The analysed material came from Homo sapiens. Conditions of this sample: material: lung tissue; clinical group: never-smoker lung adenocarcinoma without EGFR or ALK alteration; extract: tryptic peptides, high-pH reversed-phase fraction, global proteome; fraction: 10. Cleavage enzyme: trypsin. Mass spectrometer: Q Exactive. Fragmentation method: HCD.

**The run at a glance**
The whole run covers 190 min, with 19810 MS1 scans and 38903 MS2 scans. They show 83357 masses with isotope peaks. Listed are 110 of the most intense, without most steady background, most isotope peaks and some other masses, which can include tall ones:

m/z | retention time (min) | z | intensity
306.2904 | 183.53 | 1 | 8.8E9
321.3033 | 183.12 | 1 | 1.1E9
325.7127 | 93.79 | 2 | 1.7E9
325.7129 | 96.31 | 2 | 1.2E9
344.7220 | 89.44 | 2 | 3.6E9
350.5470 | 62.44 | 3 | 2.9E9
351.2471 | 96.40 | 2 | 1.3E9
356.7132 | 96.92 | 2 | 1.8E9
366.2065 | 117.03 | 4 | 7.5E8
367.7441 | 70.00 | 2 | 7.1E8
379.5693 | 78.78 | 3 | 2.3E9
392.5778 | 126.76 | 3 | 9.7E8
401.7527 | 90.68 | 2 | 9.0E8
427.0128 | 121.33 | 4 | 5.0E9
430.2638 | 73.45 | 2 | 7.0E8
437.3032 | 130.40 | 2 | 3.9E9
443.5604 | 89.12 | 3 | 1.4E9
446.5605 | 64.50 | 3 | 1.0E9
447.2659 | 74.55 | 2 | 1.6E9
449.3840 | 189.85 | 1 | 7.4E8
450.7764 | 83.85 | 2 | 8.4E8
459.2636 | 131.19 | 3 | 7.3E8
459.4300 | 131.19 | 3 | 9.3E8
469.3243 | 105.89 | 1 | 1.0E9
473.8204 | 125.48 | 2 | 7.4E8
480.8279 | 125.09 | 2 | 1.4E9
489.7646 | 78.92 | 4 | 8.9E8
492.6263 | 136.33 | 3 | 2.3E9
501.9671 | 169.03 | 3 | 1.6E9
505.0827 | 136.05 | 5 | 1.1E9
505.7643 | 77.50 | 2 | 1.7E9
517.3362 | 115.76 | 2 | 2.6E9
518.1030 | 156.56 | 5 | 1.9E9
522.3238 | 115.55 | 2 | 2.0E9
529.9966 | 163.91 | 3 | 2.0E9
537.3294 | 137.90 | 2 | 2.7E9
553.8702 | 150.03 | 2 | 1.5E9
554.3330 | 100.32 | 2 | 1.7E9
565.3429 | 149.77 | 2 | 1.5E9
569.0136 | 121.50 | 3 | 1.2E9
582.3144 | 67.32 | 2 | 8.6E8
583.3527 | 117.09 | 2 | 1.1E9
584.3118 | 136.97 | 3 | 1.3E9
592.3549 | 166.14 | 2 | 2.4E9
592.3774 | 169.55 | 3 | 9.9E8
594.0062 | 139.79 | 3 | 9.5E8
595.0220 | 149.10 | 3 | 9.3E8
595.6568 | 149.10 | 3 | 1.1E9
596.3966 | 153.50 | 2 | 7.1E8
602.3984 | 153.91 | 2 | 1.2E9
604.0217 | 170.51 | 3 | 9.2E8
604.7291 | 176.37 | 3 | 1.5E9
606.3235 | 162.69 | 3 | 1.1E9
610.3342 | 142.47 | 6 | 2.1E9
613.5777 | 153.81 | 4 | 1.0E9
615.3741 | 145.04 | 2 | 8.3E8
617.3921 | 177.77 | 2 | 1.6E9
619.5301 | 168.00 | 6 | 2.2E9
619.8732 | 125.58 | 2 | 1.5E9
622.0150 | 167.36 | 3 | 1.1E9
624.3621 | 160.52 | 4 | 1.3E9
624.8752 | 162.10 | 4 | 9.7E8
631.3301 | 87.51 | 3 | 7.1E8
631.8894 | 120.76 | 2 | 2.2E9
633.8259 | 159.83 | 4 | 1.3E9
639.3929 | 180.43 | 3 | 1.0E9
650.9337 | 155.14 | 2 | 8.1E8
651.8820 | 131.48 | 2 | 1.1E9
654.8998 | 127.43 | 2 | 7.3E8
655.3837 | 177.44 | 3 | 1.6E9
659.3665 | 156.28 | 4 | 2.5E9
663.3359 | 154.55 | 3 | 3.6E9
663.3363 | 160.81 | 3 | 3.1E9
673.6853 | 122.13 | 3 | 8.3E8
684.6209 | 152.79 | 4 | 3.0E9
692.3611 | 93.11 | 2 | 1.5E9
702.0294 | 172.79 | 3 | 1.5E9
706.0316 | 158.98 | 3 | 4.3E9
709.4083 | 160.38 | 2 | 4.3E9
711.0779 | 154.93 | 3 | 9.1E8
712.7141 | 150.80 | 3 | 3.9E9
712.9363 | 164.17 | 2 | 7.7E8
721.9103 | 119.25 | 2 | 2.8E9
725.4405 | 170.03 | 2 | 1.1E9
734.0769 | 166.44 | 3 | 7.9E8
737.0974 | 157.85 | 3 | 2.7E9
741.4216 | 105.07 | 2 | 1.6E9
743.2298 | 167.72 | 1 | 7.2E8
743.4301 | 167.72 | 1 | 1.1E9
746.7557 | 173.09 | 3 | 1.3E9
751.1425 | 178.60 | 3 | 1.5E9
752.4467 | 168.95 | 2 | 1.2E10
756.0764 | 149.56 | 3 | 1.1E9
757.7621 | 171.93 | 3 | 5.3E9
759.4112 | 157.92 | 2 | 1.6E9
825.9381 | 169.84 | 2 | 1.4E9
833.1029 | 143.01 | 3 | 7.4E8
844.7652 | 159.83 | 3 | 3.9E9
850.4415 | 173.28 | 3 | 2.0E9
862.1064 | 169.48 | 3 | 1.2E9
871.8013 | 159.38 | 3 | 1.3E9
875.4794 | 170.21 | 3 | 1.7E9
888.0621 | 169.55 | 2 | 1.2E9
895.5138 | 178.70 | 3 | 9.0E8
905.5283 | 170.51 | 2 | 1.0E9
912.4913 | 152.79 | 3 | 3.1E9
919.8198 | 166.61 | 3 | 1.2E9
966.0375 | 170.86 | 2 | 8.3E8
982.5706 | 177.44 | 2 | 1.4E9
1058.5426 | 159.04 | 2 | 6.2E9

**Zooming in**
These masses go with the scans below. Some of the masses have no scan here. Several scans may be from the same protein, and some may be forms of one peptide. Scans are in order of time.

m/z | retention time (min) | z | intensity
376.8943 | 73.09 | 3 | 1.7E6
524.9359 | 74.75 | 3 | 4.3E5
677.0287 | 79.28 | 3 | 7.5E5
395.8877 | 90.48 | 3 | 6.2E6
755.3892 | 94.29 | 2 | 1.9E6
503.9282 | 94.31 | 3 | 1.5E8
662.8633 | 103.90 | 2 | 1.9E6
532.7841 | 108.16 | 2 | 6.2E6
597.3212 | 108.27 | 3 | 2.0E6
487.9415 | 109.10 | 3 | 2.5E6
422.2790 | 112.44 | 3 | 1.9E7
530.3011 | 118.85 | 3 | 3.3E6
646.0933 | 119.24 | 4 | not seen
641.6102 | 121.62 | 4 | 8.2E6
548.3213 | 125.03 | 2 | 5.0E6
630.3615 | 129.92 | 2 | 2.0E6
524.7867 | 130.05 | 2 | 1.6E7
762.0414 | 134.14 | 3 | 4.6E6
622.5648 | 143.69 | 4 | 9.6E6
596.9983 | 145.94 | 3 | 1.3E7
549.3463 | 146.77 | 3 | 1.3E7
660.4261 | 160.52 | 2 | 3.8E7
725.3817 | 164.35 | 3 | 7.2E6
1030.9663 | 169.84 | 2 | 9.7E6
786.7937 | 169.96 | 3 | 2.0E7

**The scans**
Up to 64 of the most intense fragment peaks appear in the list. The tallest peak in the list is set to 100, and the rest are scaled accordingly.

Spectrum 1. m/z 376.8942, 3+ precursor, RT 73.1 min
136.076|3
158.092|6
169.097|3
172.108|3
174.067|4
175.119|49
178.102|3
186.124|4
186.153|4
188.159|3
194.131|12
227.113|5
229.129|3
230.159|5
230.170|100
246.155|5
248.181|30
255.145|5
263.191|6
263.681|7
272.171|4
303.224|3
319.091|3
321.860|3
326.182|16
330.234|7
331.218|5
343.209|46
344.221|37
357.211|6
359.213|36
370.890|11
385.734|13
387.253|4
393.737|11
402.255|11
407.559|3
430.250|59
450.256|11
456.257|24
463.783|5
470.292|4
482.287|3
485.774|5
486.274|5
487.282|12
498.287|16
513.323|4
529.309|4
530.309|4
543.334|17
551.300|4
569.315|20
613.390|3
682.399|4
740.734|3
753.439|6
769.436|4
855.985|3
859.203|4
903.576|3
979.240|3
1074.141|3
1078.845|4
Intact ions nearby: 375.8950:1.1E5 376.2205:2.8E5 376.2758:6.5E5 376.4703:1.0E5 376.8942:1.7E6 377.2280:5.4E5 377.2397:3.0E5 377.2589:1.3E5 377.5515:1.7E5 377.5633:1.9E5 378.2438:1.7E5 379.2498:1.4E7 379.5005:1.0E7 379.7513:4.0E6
Ion assignments: y(1) +R = 175.119 | y(2) +A = 246.155 | y(3) +P = 343.209 | y(3)^2 = 172.108 | y(7)^2 = 385.734 | b(1) +[TMT6plex]-E = 359.213 | b(2) +A = 430.250 | b(3) +L = 543.334 | b(5)^2 +SR = 393.737 | y(1)-NH3 = 158.092 | y(2)-NH3 = 229.129 | y(3)-NH3 = 326.182 | y(4)-NH3 = 482.287 | y(5)-NH3 = 569.315 | y(6)-NH3 = 682.399 | y(7)-NH3 = 753.439 | b(5)-NH3 = 769.436 | a(1) = 331.218 | a(2) = 402.255 | p-H2O^3 = 370.890 | int. PA = 169.097 | intact tag = 230.170
Call: [TMT6plex]-EALSRPAR [0.99]

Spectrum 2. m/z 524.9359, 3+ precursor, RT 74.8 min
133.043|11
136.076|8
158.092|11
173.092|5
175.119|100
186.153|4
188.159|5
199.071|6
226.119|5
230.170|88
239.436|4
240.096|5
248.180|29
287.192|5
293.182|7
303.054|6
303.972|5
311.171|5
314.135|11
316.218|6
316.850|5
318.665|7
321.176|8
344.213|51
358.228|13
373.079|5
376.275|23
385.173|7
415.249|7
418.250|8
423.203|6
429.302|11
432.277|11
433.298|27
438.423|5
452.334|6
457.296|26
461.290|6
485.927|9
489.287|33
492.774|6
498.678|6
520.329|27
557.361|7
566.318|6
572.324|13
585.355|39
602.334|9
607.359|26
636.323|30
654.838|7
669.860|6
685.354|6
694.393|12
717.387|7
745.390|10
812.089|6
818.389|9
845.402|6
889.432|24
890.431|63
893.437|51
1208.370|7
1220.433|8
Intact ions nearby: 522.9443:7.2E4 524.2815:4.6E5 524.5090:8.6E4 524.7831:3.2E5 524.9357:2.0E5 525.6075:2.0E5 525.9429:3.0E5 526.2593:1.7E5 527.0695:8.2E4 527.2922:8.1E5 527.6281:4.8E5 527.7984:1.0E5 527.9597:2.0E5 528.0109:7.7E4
Ion assignments: y(1) +K[TMT6plex] = 376.275 | y(2) +G = 433.298 | y(3) +S = 520.329 | y(4) +S = 607.359 | y(5) +S = 694.393 | b(2) +[TMT6plex]-ST = 418.250 | b(3) +A = 489.287 | b(4) +M[Oxidation] = 636.323 | b(4)-CH4SO = 572.324 | a(3) = 461.290 | intact tag = 230.170
Call: [TMT6plex]-STAM[Oxidation]NESSSGK[TMT6plex] [0.99]

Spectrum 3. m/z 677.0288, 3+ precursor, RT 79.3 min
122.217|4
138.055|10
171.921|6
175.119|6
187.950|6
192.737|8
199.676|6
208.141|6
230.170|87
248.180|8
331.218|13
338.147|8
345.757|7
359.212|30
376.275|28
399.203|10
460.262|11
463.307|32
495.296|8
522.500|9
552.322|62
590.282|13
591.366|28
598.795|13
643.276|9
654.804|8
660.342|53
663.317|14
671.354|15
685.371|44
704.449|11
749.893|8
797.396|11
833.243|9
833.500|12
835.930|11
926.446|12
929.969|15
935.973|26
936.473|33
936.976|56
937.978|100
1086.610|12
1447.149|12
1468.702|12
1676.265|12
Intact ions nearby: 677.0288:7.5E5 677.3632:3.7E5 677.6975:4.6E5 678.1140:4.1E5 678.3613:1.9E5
Ion assignments: y(1) +K[TMT6plex] = 376.275 | y(2) +S = 463.307 | y(3) +Q = 591.366 | y(4) +L = 704.449 | y(6)^2 +RE = 495.296 | y(7)^2 +N = 552.322 | y(9)^2 +HE = 685.371 | y(10)^2 +E = 749.893 | y(12)^2 +TA = 835.930 | b(1) +[TMT6plex]-E = 359.212 | b(2) +T = 460.262 | b(4) +AE = 660.342 | b(5) +H = 797.396 | b(5)^2 = 399.203 | b(6) +E = 926.446 | b(8)^2 +NR = 598.795 | b(9)^2 +E = 663.317 | y(7)-NH3 = 1086.610 | b(8)-NH3^2 = 590.282 | b(9)-NH3^2 = 654.804 | a(1) = 331.218 | p-NH3^3 = 671.354 | int. AEH = 338.147 | intact tag = 230.170
Call: [TMT6plex]-ETAEHENRELQSK[TMT6plex] [0.99]

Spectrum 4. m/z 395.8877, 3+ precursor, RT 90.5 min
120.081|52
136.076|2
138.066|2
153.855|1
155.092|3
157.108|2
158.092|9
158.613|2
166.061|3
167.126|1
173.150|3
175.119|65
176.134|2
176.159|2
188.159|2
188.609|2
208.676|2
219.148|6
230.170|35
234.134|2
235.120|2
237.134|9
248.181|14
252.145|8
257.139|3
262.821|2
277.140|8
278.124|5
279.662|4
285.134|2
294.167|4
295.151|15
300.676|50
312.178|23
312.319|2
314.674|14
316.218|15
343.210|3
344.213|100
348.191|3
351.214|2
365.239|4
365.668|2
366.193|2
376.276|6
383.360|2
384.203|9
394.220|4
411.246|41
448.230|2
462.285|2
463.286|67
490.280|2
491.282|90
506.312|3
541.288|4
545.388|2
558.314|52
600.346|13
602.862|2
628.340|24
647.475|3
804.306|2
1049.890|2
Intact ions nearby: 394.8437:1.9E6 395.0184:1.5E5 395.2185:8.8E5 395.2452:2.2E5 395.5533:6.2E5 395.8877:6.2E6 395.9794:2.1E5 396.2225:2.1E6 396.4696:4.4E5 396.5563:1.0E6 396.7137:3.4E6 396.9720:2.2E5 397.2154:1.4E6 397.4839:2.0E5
Ion assignments: y(1) +R = 175.119 | y(2) +H = 312.178 | y(3) +V = 411.246 | y(4) +F = 558.314 | y(4)^2 = 279.662 | y(5)^2 +H = 348.191 | b(1) +[TMT6plex]-N = 344.213 | b(2) +F = 491.282 | b(3) +H = 628.340 | b(3)^2 = 314.674 | y(1)-H2O = 157.108 | y(1)-NH3 = 158.092 | y(2)-H2O = 294.167 | y(2)-NH3 = 295.151 | y(3)-NH3 = 394.220 | y(4)-NH3 = 541.288 | a(1) = 316.218 | a(2) = 463.286 | a(3) = 600.346 | int. VH = 237.134 | int. FH-CO = 257.139 | int. FH = 285.134 | int. HFV = 384.203 | immonium F = 120.081 | intact tag = 230.170
Call: [TMT6plex]-NFHFVHR [0.99]

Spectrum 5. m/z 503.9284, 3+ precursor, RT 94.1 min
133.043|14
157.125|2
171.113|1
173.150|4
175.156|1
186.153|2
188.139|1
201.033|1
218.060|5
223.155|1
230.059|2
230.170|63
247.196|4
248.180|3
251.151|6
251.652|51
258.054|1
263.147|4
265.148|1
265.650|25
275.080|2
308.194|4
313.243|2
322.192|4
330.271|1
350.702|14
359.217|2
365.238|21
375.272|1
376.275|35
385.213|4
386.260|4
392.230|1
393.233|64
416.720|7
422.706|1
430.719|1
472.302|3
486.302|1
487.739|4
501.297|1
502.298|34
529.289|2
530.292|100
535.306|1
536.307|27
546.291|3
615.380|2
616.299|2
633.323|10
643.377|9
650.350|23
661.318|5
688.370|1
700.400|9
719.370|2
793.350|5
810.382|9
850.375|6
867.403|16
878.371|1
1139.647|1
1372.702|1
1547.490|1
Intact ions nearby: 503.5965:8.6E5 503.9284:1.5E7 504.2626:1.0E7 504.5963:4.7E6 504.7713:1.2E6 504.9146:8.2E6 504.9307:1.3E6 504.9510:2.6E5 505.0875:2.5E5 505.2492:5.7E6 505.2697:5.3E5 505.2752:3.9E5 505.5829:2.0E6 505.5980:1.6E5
Ion assignments: y(1) +K[TMT6plex] = 376.275 | y(2) +C[Carbamidomethyl] = 536.307 | y(3) +N = 650.350 | y(4) +C[Carbamidomethyl] = 810.382 | y(5) +G = 867.403 | b(1) +[TMT6plex]-Y = 393.233 | b(2) +H = 530.292 | b(2)^2 = 265.650 | b(3) +L = 643.377 | b(3)^2 = 322.192 | b(4) +G = 700.400 | b(4)^2 = 350.702 | b(5)^2 +C[Carbamidomethyl] = 430.719 | b(6)^2 +N = 487.739 | y(3)-NH3 = 633.323 | y(4)-NH3 = 793.350 | y(5)-NH3 = 850.375 | a(1) = 365.238 | a(2) = 502.298 | a(3) = 615.380 | int. LG = 171.113 | int. GC[Carbamidomethyl] = 218.060 | int. HL-CO = 223.155 | int. HL = 251.151 | int. C[Carbamidomethyl]N = 275.080 | immonium C(cam) = 133.043 | intact tag = 230.170
Call: [TMT6plex]-YHLGC[Carbamidomethyl]NC[Carbamidomethyl]K[TMT6plex] [0.99]

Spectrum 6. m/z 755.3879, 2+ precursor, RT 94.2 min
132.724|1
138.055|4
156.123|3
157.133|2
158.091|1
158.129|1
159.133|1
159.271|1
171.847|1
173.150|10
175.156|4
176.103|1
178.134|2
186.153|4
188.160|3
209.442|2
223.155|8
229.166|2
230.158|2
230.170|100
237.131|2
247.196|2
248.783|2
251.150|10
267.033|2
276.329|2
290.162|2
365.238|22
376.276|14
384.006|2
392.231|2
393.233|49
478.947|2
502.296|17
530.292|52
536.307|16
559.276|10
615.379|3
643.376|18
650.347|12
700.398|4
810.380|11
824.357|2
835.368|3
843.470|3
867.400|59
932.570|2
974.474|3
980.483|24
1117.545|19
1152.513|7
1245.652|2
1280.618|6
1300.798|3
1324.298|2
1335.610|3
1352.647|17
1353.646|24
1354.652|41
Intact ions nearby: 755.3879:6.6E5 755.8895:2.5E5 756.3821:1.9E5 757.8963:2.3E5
The same neutral mass as scan 5, at another charge and at about the same time. Recurring here: that scan's b(2), b(3), b(4), y(1), y(2), y(3), y(4) and y(5).
Ion assignments: y(1) +K[TMT6plex] = 376.276 | y(2) +C[Carbamidomethyl] = 536.307 | y(3) +N = 650.347 | y(4) +C[Carbamidomethyl] = 810.380 | y(5) +G = 867.400 | y(6) +L = 980.483 | y(7) +H = 1117.545 | y(7)^2 = 559.276 | b(1) +[TMT6plex]-Y = 393.233 | b(2) +H = 530.292 | b(3) +L = 643.376 | b(4) +G = 700.398 | b(6) +C[Carbamidomethyl]N = 974.474 | a(1) = 365.238 | a(2) = 502.296 | a(3) = 615.379 | int. HL-CO = 223.155 | int. HL = 251.150 | intact tag = 230.170
Call: [TMT6plex]-YHLGC[Carbamidomethyl]NC[Carbamidomethyl]K[TMT6plex] [0.99]

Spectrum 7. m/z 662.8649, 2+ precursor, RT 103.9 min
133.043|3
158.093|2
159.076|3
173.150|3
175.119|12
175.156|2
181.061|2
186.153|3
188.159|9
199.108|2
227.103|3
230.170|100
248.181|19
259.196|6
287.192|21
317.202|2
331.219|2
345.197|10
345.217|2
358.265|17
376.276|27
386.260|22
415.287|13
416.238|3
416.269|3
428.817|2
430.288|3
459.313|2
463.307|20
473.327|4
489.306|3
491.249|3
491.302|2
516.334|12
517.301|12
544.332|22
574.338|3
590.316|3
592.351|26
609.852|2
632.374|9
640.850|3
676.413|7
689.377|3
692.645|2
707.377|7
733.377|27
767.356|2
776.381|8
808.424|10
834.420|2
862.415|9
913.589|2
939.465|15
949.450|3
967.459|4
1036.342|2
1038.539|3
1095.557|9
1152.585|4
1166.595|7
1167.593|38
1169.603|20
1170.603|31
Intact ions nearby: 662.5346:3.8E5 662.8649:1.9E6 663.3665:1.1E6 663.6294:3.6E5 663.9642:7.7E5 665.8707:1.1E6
Ion assignments: y(1) +K[TMT6plex] = 376.276 | y(2) +S = 463.307 | y(3) +E = 592.351 | y(4) +D = 707.377 | y(5) +T = 808.424 | y(6) +M = 939.465 | y(7) +V = 1038.539 | b(1) +[TMT6plex]-G = 287.192 | b(2) +V = 386.260 | b(3) +M = 517.301 | b(5) +TD = 733.377 | b(6) +E = 862.415 | b(7) +S = 949.450 | y(3)-H2O = 574.338 | a(1) = 259.196 | a(2) = 358.265 | a(3) = 489.306 | a(6) = 834.420 | intact tag = 230.170
Call: [TMT6plex]-GVMTDESK[TMT6plex] [0.99]

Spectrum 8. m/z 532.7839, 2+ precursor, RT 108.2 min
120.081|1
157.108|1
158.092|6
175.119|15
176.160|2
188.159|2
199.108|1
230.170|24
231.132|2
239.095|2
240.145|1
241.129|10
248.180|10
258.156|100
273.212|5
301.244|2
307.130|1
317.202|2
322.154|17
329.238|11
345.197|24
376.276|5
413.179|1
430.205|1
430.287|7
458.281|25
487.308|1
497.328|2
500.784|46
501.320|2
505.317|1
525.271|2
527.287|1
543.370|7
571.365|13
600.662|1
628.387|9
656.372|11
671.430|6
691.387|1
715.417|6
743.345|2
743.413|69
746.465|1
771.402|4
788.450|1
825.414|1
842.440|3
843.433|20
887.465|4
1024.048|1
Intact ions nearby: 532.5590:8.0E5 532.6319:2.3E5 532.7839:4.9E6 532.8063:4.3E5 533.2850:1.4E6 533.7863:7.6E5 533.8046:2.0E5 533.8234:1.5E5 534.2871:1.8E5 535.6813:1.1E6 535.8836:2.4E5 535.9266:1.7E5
Ion assignments: y(1) +R = 175.119 | y(2) +M[Oxidation] = 322.154 | b(1) +[TMT6plex]-D = 345.197 | b(2) +L = 458.281 | b(3) +I = 571.365 | b(4) +G = 628.387 | b(5) +D = 743.413 | y(1)-H2O = 157.108 | y(1)-NH3 = 158.092 | y(2)-CH4SO = 258.156 | y(4)-CH4SO = 430.205 | y(4)-NH3^2 = 239.095 | y(6)-CH4SO = 656.372 | a(1) = 317.202 | a(2) = 430.287 | a(3) = 543.370 | a(5) = 715.417 | p-CH4SO^2 = 500.784 | intact tag = 230.170
Call: [TMT6plex]-DLIGDM[Oxidation]R [0.99]

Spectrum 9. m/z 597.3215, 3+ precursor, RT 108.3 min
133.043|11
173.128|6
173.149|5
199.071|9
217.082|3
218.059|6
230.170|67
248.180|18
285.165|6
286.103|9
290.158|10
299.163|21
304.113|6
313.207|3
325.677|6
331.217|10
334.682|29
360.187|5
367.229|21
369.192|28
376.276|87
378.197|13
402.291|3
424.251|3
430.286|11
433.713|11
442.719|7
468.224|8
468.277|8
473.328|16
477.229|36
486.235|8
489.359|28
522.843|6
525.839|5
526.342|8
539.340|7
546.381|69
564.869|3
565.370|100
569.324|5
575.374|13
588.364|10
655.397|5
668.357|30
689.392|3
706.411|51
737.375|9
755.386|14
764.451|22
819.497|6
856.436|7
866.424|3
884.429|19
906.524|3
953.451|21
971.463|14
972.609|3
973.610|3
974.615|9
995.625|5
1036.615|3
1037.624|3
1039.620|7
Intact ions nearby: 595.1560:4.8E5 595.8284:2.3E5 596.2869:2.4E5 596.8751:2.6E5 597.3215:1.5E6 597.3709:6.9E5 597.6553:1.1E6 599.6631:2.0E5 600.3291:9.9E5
Ion assignments: y(1) +K[TMT6plex] = 376.276 | y(2) +L = 489.359 | y(3) +G = 546.381 | y(4) +C[Carbamidomethyl] = 706.411 | y(5) +L = 819.497 | y(6) +S = 906.524 | b(1) +[TMT6plex]-H = 367.229 | b(2) +T = 468.277 | b(3)^2 +E = 299.163 | b(4) +A = 668.357 | b(4)^2 = 334.682 | b(5) +S = 755.386 | b(5)^2 = 378.197 | b(6) +E = 884.429 | b(6)^2 = 442.719 | b(7) +S = 971.463 | b(7)^2 = 486.235 | y(4)-NH3 = 689.392 | b(3)-H2O^2 = 290.158 | b(4)-H2O^2 = 325.677 | b(5)-H2O = 737.375 | b(5)-H2O^2 = 369.192 | b(6)-H2O = 866.424 | b(6)-H2O^2 = 433.713 | b(7)-H2O = 953.451 | b(7)-H2O^2 = 477.229 | a(3) = 569.324 | a(6) = 856.436 | int. SE-H2O = 199.071 | int. SE = 217.082 | int. C[Carbamidomethyl]G = 218.059 | int. SES-H2O = 286.103 | int. SES = 304.113 | immonium C(cam) = 133.043 | intact tag = 230.170
Call: [TMT6plex]-HTEASESLC[Carbamidomethyl]GLK[TMT6plex] [0.99]

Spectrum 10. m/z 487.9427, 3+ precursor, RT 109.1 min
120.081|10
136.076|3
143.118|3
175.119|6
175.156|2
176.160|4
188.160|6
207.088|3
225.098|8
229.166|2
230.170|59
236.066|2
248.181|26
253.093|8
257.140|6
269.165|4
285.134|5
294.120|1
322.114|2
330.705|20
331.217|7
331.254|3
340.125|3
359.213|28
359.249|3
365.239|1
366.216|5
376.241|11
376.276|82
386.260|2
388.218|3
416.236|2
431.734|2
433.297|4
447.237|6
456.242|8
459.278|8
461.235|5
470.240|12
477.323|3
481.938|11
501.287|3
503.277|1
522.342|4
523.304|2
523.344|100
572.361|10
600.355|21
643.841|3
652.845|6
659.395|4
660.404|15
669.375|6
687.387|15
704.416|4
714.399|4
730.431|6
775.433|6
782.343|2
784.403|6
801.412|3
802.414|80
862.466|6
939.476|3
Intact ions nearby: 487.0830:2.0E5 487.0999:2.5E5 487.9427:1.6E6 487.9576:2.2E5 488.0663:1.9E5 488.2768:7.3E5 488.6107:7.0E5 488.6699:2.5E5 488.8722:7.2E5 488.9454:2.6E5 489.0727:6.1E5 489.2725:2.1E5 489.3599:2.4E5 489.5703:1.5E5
Ion assignments: y(1) +K[TMT6plex] = 376.276 | y(2) +F = 523.344 | y(3) +H = 660.404 | y(3)^2 = 330.705 | y(4) +D = 775.433 | y(4)^2 = 388.218 | y(5) +S = 862.466 | y(5)^2 = 431.734 | b(1) +[TMT6plex]-E = 359.213 | b(3) +QL = 600.355 | b(4) +S = 687.387 | b(5) +D = 802.414 | b(6) +H = 939.476 | b(6)^2 = 470.240 | y(1)-NH3 = 359.249 | b(4)-H2O = 669.375 | b(5)-H2O = 784.403 | b(6)-H2O^2 = 461.235 | a(1) = 331.217 | a(2) = 459.278 | a(3) = 572.361 | a(4) = 659.395 | p-H2O^3 = 481.938 | int. DH-CO = 225.098 | int. DH = 253.093 | int. HF-CO = 257.140 | int. HF = 285.134 | int. SDH-H2O = 322.114 | int. SDH = 340.125 | immonium F = 120.081 | intact tag = 230.170
Call: [TMT6plex]-EQLSDHFK[TMT6plex] [0.99]

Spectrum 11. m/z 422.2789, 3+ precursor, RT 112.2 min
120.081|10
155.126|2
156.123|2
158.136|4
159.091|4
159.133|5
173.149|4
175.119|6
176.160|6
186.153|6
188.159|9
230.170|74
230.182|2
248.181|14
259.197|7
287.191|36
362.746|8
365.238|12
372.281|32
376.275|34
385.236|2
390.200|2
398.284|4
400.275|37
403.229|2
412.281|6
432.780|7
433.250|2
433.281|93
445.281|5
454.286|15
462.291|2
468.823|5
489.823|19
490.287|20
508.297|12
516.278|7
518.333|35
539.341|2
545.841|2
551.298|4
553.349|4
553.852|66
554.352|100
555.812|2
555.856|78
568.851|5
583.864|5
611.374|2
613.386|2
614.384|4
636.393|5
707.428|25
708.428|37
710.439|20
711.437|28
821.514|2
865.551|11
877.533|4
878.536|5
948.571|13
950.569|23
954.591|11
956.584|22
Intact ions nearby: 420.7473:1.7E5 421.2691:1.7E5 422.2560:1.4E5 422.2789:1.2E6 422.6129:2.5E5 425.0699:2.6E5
Ion assignments: y(1) +K[TMT6plex] = 376.275 | y(5) = 865.551 | y(5)^2 = 433.281 | y(6)^2 +L = 489.823 | b(1) +[TMT6plex]-G = 287.191 | b(2) +L = 400.275 | b(6)^2 = 445.281 | a(1) = 259.197 | a(2) = 372.281 | int. VRPH = 490.287 | intact tag = 230.170
Call: [TMT6plex]-GLVRPHK[TMT6plex] [0.65]; else none of these [0.35]

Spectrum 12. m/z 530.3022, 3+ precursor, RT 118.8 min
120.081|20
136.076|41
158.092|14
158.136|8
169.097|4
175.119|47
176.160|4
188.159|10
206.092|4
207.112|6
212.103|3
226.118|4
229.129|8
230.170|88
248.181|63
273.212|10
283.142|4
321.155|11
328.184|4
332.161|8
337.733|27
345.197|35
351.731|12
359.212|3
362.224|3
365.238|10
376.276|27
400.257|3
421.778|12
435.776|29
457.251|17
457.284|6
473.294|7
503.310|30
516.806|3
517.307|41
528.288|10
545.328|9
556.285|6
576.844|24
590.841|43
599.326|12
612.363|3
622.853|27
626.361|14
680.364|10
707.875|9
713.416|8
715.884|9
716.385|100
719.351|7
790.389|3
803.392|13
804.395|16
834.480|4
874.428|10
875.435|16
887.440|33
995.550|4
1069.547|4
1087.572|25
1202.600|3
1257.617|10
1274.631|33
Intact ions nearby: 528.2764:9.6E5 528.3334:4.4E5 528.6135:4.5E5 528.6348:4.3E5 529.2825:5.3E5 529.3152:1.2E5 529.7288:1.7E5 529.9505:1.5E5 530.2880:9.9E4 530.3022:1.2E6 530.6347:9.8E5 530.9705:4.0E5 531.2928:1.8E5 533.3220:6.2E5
Ion assignments: y(1) +R = 175.119 | y(4) +FAY = 556.285 | y(5) +Y = 719.351 | y(6) +A = 790.389 | y(7) +P = 887.440 | y(8)^2 +K[TMT6plex] = 622.853 | b(1) +[TMT6plex]-D = 345.197 | b(2)^2 +K[TMT6plex] = 351.731 | b(3)^2 +P = 400.257 | b(4)^2 +A = 435.776 | b(5)^2 +Y = 517.307 | b(6)^2 +F = 590.841 | b(7)^2 +A = 626.361 | y(1)-NH3 = 158.092 | y(2)-NH3 = 321.155 | int. PAY = 332.161 | immonium F = 120.081 | immonium Y = 136.076 | intact tag = 230.170
Call: [TMT6plex]-DK[TMT6plex]PAYFAYR [0.99]

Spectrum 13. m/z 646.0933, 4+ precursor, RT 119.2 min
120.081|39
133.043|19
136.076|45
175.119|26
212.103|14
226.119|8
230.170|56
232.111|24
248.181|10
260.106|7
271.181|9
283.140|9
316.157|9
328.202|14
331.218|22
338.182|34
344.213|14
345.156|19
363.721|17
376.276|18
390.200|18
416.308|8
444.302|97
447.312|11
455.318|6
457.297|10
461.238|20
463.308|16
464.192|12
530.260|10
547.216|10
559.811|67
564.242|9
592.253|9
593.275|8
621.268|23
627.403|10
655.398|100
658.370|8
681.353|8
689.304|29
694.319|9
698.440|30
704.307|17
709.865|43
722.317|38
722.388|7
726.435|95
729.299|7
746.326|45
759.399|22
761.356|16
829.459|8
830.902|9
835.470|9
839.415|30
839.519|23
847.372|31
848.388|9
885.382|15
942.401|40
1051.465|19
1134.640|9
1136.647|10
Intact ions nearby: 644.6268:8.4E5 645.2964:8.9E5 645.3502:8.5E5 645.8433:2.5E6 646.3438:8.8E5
Ion assignments: y(1) +R = 175.119 | y(2) +Y = 338.182 | b(1) +[TMT6plex]-T = 331.218 | b(2) +L = 444.302 | b(4) +PN = 655.398 | b(5) +A = 726.435 | b(6) +I = 839.519 | y(4)-NH3 = 564.242 | y(6)-CH4SO = 761.356 | a(2) = 416.308 | a(4) = 627.403 | a(5) = 698.440 | int. PNA = 283.140 | immonium C(cam) = 133.043 | immonium Y = 136.076 | intact tag = 230.170
Call: [TMT6plex]-TLPNAIC[Carbamidomethyl]VGAGDK[TMT6plex]PM[Oxidation]NEYR as its M+1 isotope [0.75]; else [TMT6plex]-TLPNAIC[Carbamidomethyl]VGAGDK[TMT6plex]P[Oxidation]MNEYR as its M+1 isotope [0.10]; else none of these [0.15]

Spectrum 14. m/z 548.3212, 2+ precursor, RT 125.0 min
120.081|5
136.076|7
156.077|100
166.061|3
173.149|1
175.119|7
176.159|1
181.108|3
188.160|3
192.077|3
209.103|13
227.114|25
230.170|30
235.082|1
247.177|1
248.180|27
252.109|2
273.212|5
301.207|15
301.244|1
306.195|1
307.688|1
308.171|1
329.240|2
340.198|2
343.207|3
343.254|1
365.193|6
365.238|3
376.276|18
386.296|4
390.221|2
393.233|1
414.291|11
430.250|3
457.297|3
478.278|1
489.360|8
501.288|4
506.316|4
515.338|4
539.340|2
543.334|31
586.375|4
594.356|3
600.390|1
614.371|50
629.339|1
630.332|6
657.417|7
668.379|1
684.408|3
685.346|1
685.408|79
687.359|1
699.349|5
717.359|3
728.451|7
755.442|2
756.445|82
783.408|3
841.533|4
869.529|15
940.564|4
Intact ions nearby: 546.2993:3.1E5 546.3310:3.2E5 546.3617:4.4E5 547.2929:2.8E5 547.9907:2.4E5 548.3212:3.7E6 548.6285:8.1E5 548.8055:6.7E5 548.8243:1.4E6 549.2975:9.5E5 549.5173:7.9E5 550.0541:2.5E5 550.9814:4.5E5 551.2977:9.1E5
Ion assignments: y(1) +H = 156.077 | y(2) +A = 227.114 | y(3) +L = 340.198 | b(1) +[TMT6plex]-A = 301.207 | b(2) +L = 414.291 | b(3) +E = 543.334 | b(4) +A = 614.371 | b(5) +A = 685.408 | b(6) +A = 756.445 | b(7) +L = 869.529 | b(8) +A = 940.564 | y(2)-H2O = 209.103 | a(1) = 273.212 | a(2) = 386.296 | a(3) = 515.338 | a(4) = 586.375 | a(5) = 657.417 | a(6) = 728.451 | a(7) = 841.533 | intact tag = 230.170
Call: [TMT6plex]-ALEAAALAH [0.99]

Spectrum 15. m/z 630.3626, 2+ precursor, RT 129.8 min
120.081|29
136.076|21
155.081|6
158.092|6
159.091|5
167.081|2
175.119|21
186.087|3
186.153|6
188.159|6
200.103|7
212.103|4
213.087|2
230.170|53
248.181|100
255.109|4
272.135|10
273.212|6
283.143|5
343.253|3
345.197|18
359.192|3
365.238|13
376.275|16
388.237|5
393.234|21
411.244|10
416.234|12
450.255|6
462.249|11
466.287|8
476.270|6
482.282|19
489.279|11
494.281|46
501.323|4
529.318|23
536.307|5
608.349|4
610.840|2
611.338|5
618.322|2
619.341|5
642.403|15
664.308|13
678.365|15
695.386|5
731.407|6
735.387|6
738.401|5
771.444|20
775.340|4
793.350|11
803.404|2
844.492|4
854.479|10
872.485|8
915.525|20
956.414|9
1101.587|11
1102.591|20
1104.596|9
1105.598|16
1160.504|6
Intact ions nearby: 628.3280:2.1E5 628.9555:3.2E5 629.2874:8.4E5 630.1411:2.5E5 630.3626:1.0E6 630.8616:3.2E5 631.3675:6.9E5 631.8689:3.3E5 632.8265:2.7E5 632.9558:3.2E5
Ion assignments: y(1) +R = 175.119 | y(4) +TVN = 489.279 | y(5) +E = 618.322 | y(6) +L = 731.407 | y(7) +L = 844.492 | y(8) +A = 915.525 | b(1) +[TMT6plex]-D = 345.197 | b(2) +A = 416.234 | b(3) +L = 529.318 | b(4) +L = 642.403 | b(5) +E = 771.444 | b(6) +T = 872.485 | y(1)-NH3 = 158.092 | y(2)-NH3 = 272.135 | b(6)-H2O = 854.479 | a(3) = 501.323 | intact tag = 230.170
Call: [TMT6plex]-DALLETVNR [0.99]

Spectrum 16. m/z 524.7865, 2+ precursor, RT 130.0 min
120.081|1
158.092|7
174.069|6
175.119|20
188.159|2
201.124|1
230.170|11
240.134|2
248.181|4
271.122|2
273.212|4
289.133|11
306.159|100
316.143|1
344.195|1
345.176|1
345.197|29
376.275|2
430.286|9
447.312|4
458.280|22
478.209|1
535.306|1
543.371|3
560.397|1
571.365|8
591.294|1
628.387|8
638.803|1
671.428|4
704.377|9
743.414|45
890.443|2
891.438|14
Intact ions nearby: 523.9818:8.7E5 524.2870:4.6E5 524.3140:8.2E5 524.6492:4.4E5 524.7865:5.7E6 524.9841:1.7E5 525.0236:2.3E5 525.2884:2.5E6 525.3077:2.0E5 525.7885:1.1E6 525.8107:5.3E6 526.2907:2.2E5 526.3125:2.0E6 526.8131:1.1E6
Compared with scan 8, the neutral mass is about 15.99 Da lighter. Recurring here: scan 8's b(1), b(2), b(3), b(4), b(5) and y(1). Shifted by that mass: that scan's y(2) to 306.159.
Ion assignments: y(1) +R = 175.119 | y(2) +M = 306.159 | y(4) +GD = 478.209 | y(5) +I = 591.294 | y(6) +L = 704.377 | b(1) +[TMT6plex]-D = 345.197 | b(2) +L = 458.280 | b(3) +I = 571.365 | b(4) +G = 628.387 | b(5) +D = 743.414 | y(1)-NH3 = 158.092 | y(2)-NH3 = 289.133 | a(2) = 430.286 | a(3) = 543.371 | intact tag = 230.170
Call: [TMT6plex]-DLIGDMR [0.99]

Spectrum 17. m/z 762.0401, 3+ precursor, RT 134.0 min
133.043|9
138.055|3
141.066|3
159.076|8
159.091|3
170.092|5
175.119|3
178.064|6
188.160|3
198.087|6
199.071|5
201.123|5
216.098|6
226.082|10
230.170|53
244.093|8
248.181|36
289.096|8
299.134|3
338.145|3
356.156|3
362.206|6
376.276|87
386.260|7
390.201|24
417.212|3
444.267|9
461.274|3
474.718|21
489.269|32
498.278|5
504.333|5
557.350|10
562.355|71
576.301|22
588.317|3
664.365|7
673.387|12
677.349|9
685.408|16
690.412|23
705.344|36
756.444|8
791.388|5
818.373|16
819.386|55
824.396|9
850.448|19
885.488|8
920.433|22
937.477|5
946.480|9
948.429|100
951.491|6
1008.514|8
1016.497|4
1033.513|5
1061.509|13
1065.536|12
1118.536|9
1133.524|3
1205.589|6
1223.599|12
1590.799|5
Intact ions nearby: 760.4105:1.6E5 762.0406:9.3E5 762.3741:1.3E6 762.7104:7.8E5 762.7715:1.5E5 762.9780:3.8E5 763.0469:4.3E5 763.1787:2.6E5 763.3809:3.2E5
Ion assignments: y(1) +K[TMT6plex] = 376.276 | y(2) +W = 562.355 | y(3) +Q = 690.412 | y(4) +C[Carbamidomethyl] = 850.448 | y(5) +T = 951.491 | y(6) +G = 1008.514 | y(7) +G = 1065.536 | y(9) +GT = 1223.599 | b(1) +[TMT6plex]-C[Carbamidomethyl] = 390.201 | b(2) +V = 489.269 | b(3) +S = 576.301 | b(4) +E = 705.344 | b(5) +N = 819.386 | b(6) +E = 948.429 | b(7) +I = 1061.509 | b(8) +G = 1118.536 | y(3)-NH3 = 673.387 | y(4)-NH3^2 = 417.212 | y(9)-H2O = 1205.589 | a(1) = 362.206 | a(2) = 461.274 | a(4) = 677.349 | a(5) = 791.388 | a(6) = 920.433 | a(7) = 1033.513 | int. GT-H2O = 141.066 | int. GT = 159.076 | int. GTG-H2O = 198.087 | int. GTG = 216.098 | int. EN-H2O = 226.082 | int. EN = 244.093 | int. C[Carbamidomethyl]Q = 289.096 | immonium C(cam) = 133.043 | immonium W = 159.091 | intact tag = 230.170
Call: [TMT6plex]-C[Carbamidomethyl]VSENEIGTGGTC[Carbamidomethyl]QWK[TMT6plex] [0.99]

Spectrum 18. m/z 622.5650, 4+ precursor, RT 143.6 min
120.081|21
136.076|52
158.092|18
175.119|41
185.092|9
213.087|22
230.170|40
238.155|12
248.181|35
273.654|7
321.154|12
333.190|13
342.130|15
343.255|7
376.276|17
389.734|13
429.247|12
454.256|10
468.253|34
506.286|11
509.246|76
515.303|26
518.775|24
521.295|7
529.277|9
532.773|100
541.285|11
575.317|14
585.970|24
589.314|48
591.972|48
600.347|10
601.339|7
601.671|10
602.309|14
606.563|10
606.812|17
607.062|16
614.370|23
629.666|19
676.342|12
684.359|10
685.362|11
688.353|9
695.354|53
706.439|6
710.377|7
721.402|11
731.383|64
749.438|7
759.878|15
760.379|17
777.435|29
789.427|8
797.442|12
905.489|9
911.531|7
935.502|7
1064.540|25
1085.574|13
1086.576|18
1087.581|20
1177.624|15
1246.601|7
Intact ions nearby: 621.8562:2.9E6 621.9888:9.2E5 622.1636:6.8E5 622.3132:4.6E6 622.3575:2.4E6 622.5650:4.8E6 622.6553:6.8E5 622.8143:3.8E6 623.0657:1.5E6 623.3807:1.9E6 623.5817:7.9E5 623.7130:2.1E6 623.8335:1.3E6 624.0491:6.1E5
Ion assignments: y(1) +R = 175.119 | y(4) +GNY = 509.246 | y(6) +VI = 721.402 | b(2)^2 +[TMT6plex]-RC[Carbamidomethyl] = 273.654 | b(5) +FIE = 935.502 | b(5)^2 = 468.253 | b(6) +E = 1064.540 | b(6)^2 = 532.773 | b(7) +I = 1177.624 | b(7)^2 = 589.314 | b(9)^2 +PD = 695.354 | b(10)^2 +E = 759.878 | y(1)-NH3 = 158.092 | y(2)-NH3 = 321.154 | y(8)-CH4SO = 905.489 | y(11)-CH4SO = 1246.601 | b(2)-NH3 = 529.277 | b(3)-NH3 = 676.342 | b(4)-NH3 = 789.427 | p-CH4SO^4 = 606.563 | int. PD-CO = 185.092 | int. PD = 213.087 | int. PDE = 342.130 | immonium F = 120.081 | immonium Y = 136.076 | intact tag = 230.170 | p-CH4SO^4+i = 606.812 | p-CH4SO^4+2i = 607.062 | b(10)^2+i = 760.379
Call: [TMT6plex]-RC[Carbamidomethyl]FIEEIPDETM[Oxidation]VIGNYR [0.90]

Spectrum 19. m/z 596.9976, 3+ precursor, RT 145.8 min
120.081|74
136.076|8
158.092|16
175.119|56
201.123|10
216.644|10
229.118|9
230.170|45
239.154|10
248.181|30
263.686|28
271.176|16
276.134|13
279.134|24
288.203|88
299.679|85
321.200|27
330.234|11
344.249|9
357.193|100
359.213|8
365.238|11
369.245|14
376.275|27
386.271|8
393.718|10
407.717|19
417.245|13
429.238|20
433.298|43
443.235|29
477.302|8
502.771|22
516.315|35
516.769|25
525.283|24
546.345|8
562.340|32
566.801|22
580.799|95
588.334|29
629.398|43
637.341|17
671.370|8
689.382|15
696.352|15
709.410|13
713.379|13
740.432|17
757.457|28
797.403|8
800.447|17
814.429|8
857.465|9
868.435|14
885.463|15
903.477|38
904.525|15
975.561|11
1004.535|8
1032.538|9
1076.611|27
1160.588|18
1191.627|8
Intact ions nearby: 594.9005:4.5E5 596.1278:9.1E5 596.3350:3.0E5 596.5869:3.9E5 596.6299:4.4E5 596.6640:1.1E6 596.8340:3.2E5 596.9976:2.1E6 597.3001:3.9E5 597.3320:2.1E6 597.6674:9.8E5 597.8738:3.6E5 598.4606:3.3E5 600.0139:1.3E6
Ion assignments: y(1) +R = 175.119 | y(2) +L = 288.203 | y(3) +E = 417.245 | y(4) +V = 516.315 | y(5) +I = 629.398 | y(6) +Q = 757.457 | y(7) +F = 904.525 | y(8) +A = 975.561 | y(9) +T = 1076.611 | y(10) +D = 1191.627 | b(1) +[TMT6plex]-R = 386.271 | b(3)^2 +PD = 299.679 | b(4) +D = 713.379 | b(4)^2 = 357.193 | b(5) +T = 814.429 | b(5)^2 = 407.717 | b(6) +A = 885.463 | b(6)^2 = 443.235 | b(7) +F = 1032.538 | b(7)^2 = 516.769 | b(8) +Q = 1160.588 | b(8)^2 = 580.799 | b(9)^2 +I = 637.341 | y(1)-NH3 = 158.092 | y(2)-NH3 = 271.176 | y(6)-NH3 = 740.432 | b(4)-NH3 = 696.352 | b(5)-NH3 = 797.403 | b(6)-NH3 = 868.435 | a(6) = 857.465 | a(7) = 1004.535 | int. VE-CO = 201.123 | int. VE = 229.118 | int. FQ = 276.134 | immonium F = 120.081 | intact tag = 230.170
Call: [TMT6plex]-RPDDTAFQIVELR [0.99]

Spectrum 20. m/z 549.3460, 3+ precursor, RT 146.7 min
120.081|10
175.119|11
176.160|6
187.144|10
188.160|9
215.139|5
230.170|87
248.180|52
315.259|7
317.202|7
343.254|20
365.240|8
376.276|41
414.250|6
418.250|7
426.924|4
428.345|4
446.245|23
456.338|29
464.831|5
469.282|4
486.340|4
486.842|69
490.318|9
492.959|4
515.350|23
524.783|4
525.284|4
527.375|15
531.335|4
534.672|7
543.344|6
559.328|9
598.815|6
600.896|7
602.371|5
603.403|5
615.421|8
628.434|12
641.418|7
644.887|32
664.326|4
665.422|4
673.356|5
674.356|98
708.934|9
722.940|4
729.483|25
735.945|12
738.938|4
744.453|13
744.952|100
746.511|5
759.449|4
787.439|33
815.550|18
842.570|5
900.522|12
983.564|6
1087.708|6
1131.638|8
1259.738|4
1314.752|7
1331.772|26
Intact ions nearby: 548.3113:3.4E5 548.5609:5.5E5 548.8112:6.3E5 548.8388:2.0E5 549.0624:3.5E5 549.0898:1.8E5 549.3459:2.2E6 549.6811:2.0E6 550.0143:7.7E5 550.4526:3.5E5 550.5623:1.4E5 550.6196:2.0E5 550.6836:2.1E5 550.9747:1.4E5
Ion assignments: y(1) +K[TMT6plex] = 376.276 | y(4) +TIR = 746.511 | y(6)^2 +LL = 486.842 | y(7) +D = 1087.708 | y(8)^2 +I = 600.896 | y(9)^2 +E = 665.422 | b(1) +[TMT6plex]-S = 317.202 | b(2) +E = 446.245 | b(3) +I = 559.328 | b(4) +D = 674.356 | b(5) +L = 787.439 | b(6) +L = 900.522 | y(2)-NH3 = 515.350 | y(3)-NH3 = 628.434 | y(4)-NH3 = 729.483 | y(5)-NH3 = 842.570 | b(7)-H2O = 983.564 | a(2) = 418.250 | a(3) = 531.335 | a(5) = 759.449 | p-H2O^3 = 543.344 | int. LT-CO = 187.144 | int. LT = 215.139 | intact tag = 230.170
Call: [TMT6plex]-SEIDLLTIRK[TMT6plex] [0.99]

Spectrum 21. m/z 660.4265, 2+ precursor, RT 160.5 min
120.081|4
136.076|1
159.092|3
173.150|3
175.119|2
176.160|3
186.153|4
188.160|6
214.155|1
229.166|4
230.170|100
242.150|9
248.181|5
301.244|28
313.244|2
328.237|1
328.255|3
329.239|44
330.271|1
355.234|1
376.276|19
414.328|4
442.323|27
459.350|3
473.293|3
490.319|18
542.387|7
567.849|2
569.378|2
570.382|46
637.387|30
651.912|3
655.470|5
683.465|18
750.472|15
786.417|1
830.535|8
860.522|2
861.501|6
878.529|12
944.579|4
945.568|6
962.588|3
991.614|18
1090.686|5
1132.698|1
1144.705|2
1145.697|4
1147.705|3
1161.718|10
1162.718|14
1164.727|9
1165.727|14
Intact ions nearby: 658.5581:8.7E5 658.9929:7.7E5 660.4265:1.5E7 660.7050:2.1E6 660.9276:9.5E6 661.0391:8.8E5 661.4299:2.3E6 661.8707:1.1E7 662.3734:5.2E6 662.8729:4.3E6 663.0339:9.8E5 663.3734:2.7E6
Ion assignments: y(1) +K[TMT6plex] = 376.276 | y(2) +N = 490.319 | y(3) +F = 637.387 | y(4) +I = 750.472 | y(5) +Q = 878.529 | y(6) +L = 991.614 | b(1) +[TMT6plex]-V = 329.239 | b(2) +L = 442.323 | b(3) +Q = 570.382 | b(4) +I = 683.465 | b(5) +F = 830.535 | b(6) +N = 944.579 | y(2)-NH3 = 473.293 | y(5)-NH3 = 861.501 | a(1) = 301.244 | a(2) = 414.328 | a(3) = 542.387 | a(4) = 655.470 | p-NH3^2 = 651.912 | int. LQ-CO = 214.155 | int. LQ = 242.150 | int. LQI = 355.234 | immonium F = 120.081 | intact tag = 230.170
Call: [TMT6plex]-VLQIFNK[TMT6plex] [0.99]

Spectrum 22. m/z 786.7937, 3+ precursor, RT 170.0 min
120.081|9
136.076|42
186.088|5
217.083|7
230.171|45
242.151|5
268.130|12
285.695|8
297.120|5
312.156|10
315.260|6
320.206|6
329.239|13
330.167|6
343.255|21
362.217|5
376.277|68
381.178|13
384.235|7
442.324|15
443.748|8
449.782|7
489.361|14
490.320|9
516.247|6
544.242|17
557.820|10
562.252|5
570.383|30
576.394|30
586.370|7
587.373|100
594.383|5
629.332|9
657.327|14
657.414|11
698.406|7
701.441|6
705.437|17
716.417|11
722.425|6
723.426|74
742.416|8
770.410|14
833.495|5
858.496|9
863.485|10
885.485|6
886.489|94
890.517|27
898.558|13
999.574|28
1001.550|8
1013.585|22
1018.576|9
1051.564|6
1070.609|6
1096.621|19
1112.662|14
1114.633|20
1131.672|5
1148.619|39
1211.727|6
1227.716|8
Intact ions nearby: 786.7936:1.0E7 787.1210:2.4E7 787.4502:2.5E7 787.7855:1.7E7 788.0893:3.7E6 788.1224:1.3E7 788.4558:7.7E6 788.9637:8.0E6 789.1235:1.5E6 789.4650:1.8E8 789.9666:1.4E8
Ion assignments: y(1) +K[TMT6plex] = 376.277 | y(2) +I = 489.361 | y(3) +S = 576.394 | y(4) +E = 705.437 | y(5) +Q = 833.495 | y(6) +G = 890.517 | y(7) +Q = 1018.576 | b(1) +[TMT6plex]-V = 329.239 | b(2) +L = 442.324 | b(3) +Q = 570.383 | b(4) +S = 657.414 | b(6) +QL = 898.558 | b(7) +D = 1013.585 | b(8) +T = 1114.633 | b(9) +L = 1227.716 | y(7)-NH3 = 1001.550 | y(8)-NH3^2 = 557.820 | y(14)-NH3^2 = 886.489 | b(8)-H2O = 1096.621 | int. QG = 186.088 | int. DT = 217.083 | int. LQ = 242.151 | int. LDT-H2O = 312.156 | int. LDT = 330.167 | intact tag = 230.171
Call: [TMT6plex]-VLQSQLDTLLQGQESIK[TMT6plex] [0.99]
Further peaks fit a co-eluting peptide: [TMT6plex]-LPPGEYILVPSTFEPNK[TMT6plex], charge 3, m/z 787.12; its peaks: y(2) = 490.320 | y(3) = 587.373 | b(4) = 594.383 | y(4) = 716.417 | b(5) = 723.426 | y(5) = 863.485 | b(7) = 999.574 | y(7) = 1051.564 | b(8) = 1112.662 | y(8) = 1148.619 | b(9) = 1211.727

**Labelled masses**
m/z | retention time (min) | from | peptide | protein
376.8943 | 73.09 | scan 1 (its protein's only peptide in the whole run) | [TMT6plex]-EALSRPAR | SNTA1 (rests on one peptide)
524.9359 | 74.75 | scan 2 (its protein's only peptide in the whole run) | [TMT6plex]-STAM[Oxidation]NESSSGK[TMT6plex] | RTF2 (rests on one peptide)
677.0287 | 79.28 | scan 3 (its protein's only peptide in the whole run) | [TMT6plex]-ETAEHENRELQSK[TMT6plex] | SLC43A3 (rests on one peptide)
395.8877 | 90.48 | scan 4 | [TMT6plex]-NFHFVHR | ALDH4A1
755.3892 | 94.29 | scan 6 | [TMT6plex]-YHLGC[Carbamidomethyl]NC[Carbamidomethyl]K[TMT6plex] | TIMP3
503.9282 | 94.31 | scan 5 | [TMT6plex]-YHLGC[Carbamidomethyl]NC[Carbamidomethyl]K[TMT6plex] | TIMP3
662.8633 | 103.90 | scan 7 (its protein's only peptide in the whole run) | [TMT6plex]-GVMTDESK[TMT6plex] | DOCK2 (rests on one peptide)
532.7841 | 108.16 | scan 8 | [TMT6plex]-DLIGDM[Oxidation]R | ANXA10
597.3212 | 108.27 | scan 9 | [TMT6plex]-HTEASESLC[Carbamidomethyl]GLK[TMT6plex] | TIMP3
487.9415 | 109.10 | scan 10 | [TMT6plex]-EQLSDHFK[TMT6plex] | ANXA10
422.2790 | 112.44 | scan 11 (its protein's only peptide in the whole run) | [TMT6plex]-GLVRPHK[TMT6plex] (uncertain) | DDX56, if the peptide is right (rests on one peptide)
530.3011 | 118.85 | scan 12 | [TMT6plex]-DK[TMT6plex]PAYFAYR | ANXA10
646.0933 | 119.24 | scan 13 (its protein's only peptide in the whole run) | [TMT6plex]-TLPNAIC[Carbamidomethyl]VGAGDK[TMT6plex]PM[Oxidation]NEYR as its M+1 isotope (site uncertain) | DOCK2 (rests on one peptide)
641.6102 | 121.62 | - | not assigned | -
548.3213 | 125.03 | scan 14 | [TMT6plex]-ALEAAALAH | MAPKAPK2
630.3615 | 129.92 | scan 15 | [TMT6plex]-DALLETVNR | GCC2
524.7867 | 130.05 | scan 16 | [TMT6plex]-DLIGDMR | ANXA10
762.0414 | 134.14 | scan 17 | [TMT6plex]-C[Carbamidomethyl]VSENEIGTGGTC[Carbamidomethyl]QWK[TMT6plex] | SEC23A
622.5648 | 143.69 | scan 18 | [TMT6plex]-RC[Carbamidomethyl]FIEEIPDETM[Oxidation]VIGNYR | TMED4
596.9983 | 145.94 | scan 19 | [TMT6plex]-RPDDTAFQIVELR | SUN1 (or a close relative)
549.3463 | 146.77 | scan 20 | [TMT6plex]-SEIDLLTIRK[TMT6plex] | ANXA10
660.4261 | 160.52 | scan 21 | [TMT6plex]-VLQIFNK[TMT6plex] | MAPKAPK2
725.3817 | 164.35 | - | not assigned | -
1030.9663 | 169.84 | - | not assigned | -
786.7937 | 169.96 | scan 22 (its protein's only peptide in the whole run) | [TMT6plex]-VLQSQLDTLLQGQESIK[TMT6plex] | TRIM2 (rests on one peptide)

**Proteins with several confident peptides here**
- Scans 5, 6 and 9: 2 peptides of Metalloproteinase inhibitor 3 (TIMP3, P35625). These scans cover residues 83-94 and 139-146 of its 211 residues.
- Scans 7 and 13: 2 peptides of Dedicator of cytokinesis protein 2 (DOCK2, Q92608). These scans cover residues 459-477 and 1190-1197 of its 1830 residues.
- Scans 8, 10, 12, 16 and 20: 4 peptides of Annexin A10 (ANXA10, Q9UJ72). These scans cover residues 66-80, 247-255 and 278-287 of its 324 residues.
- Scans 14 and 21: 2 peptides of MAP kinase-activated protein kinase 2 (MAPKAPK2, P49137). These scans cover residues 78-84 and 392-400 of its 400 residues.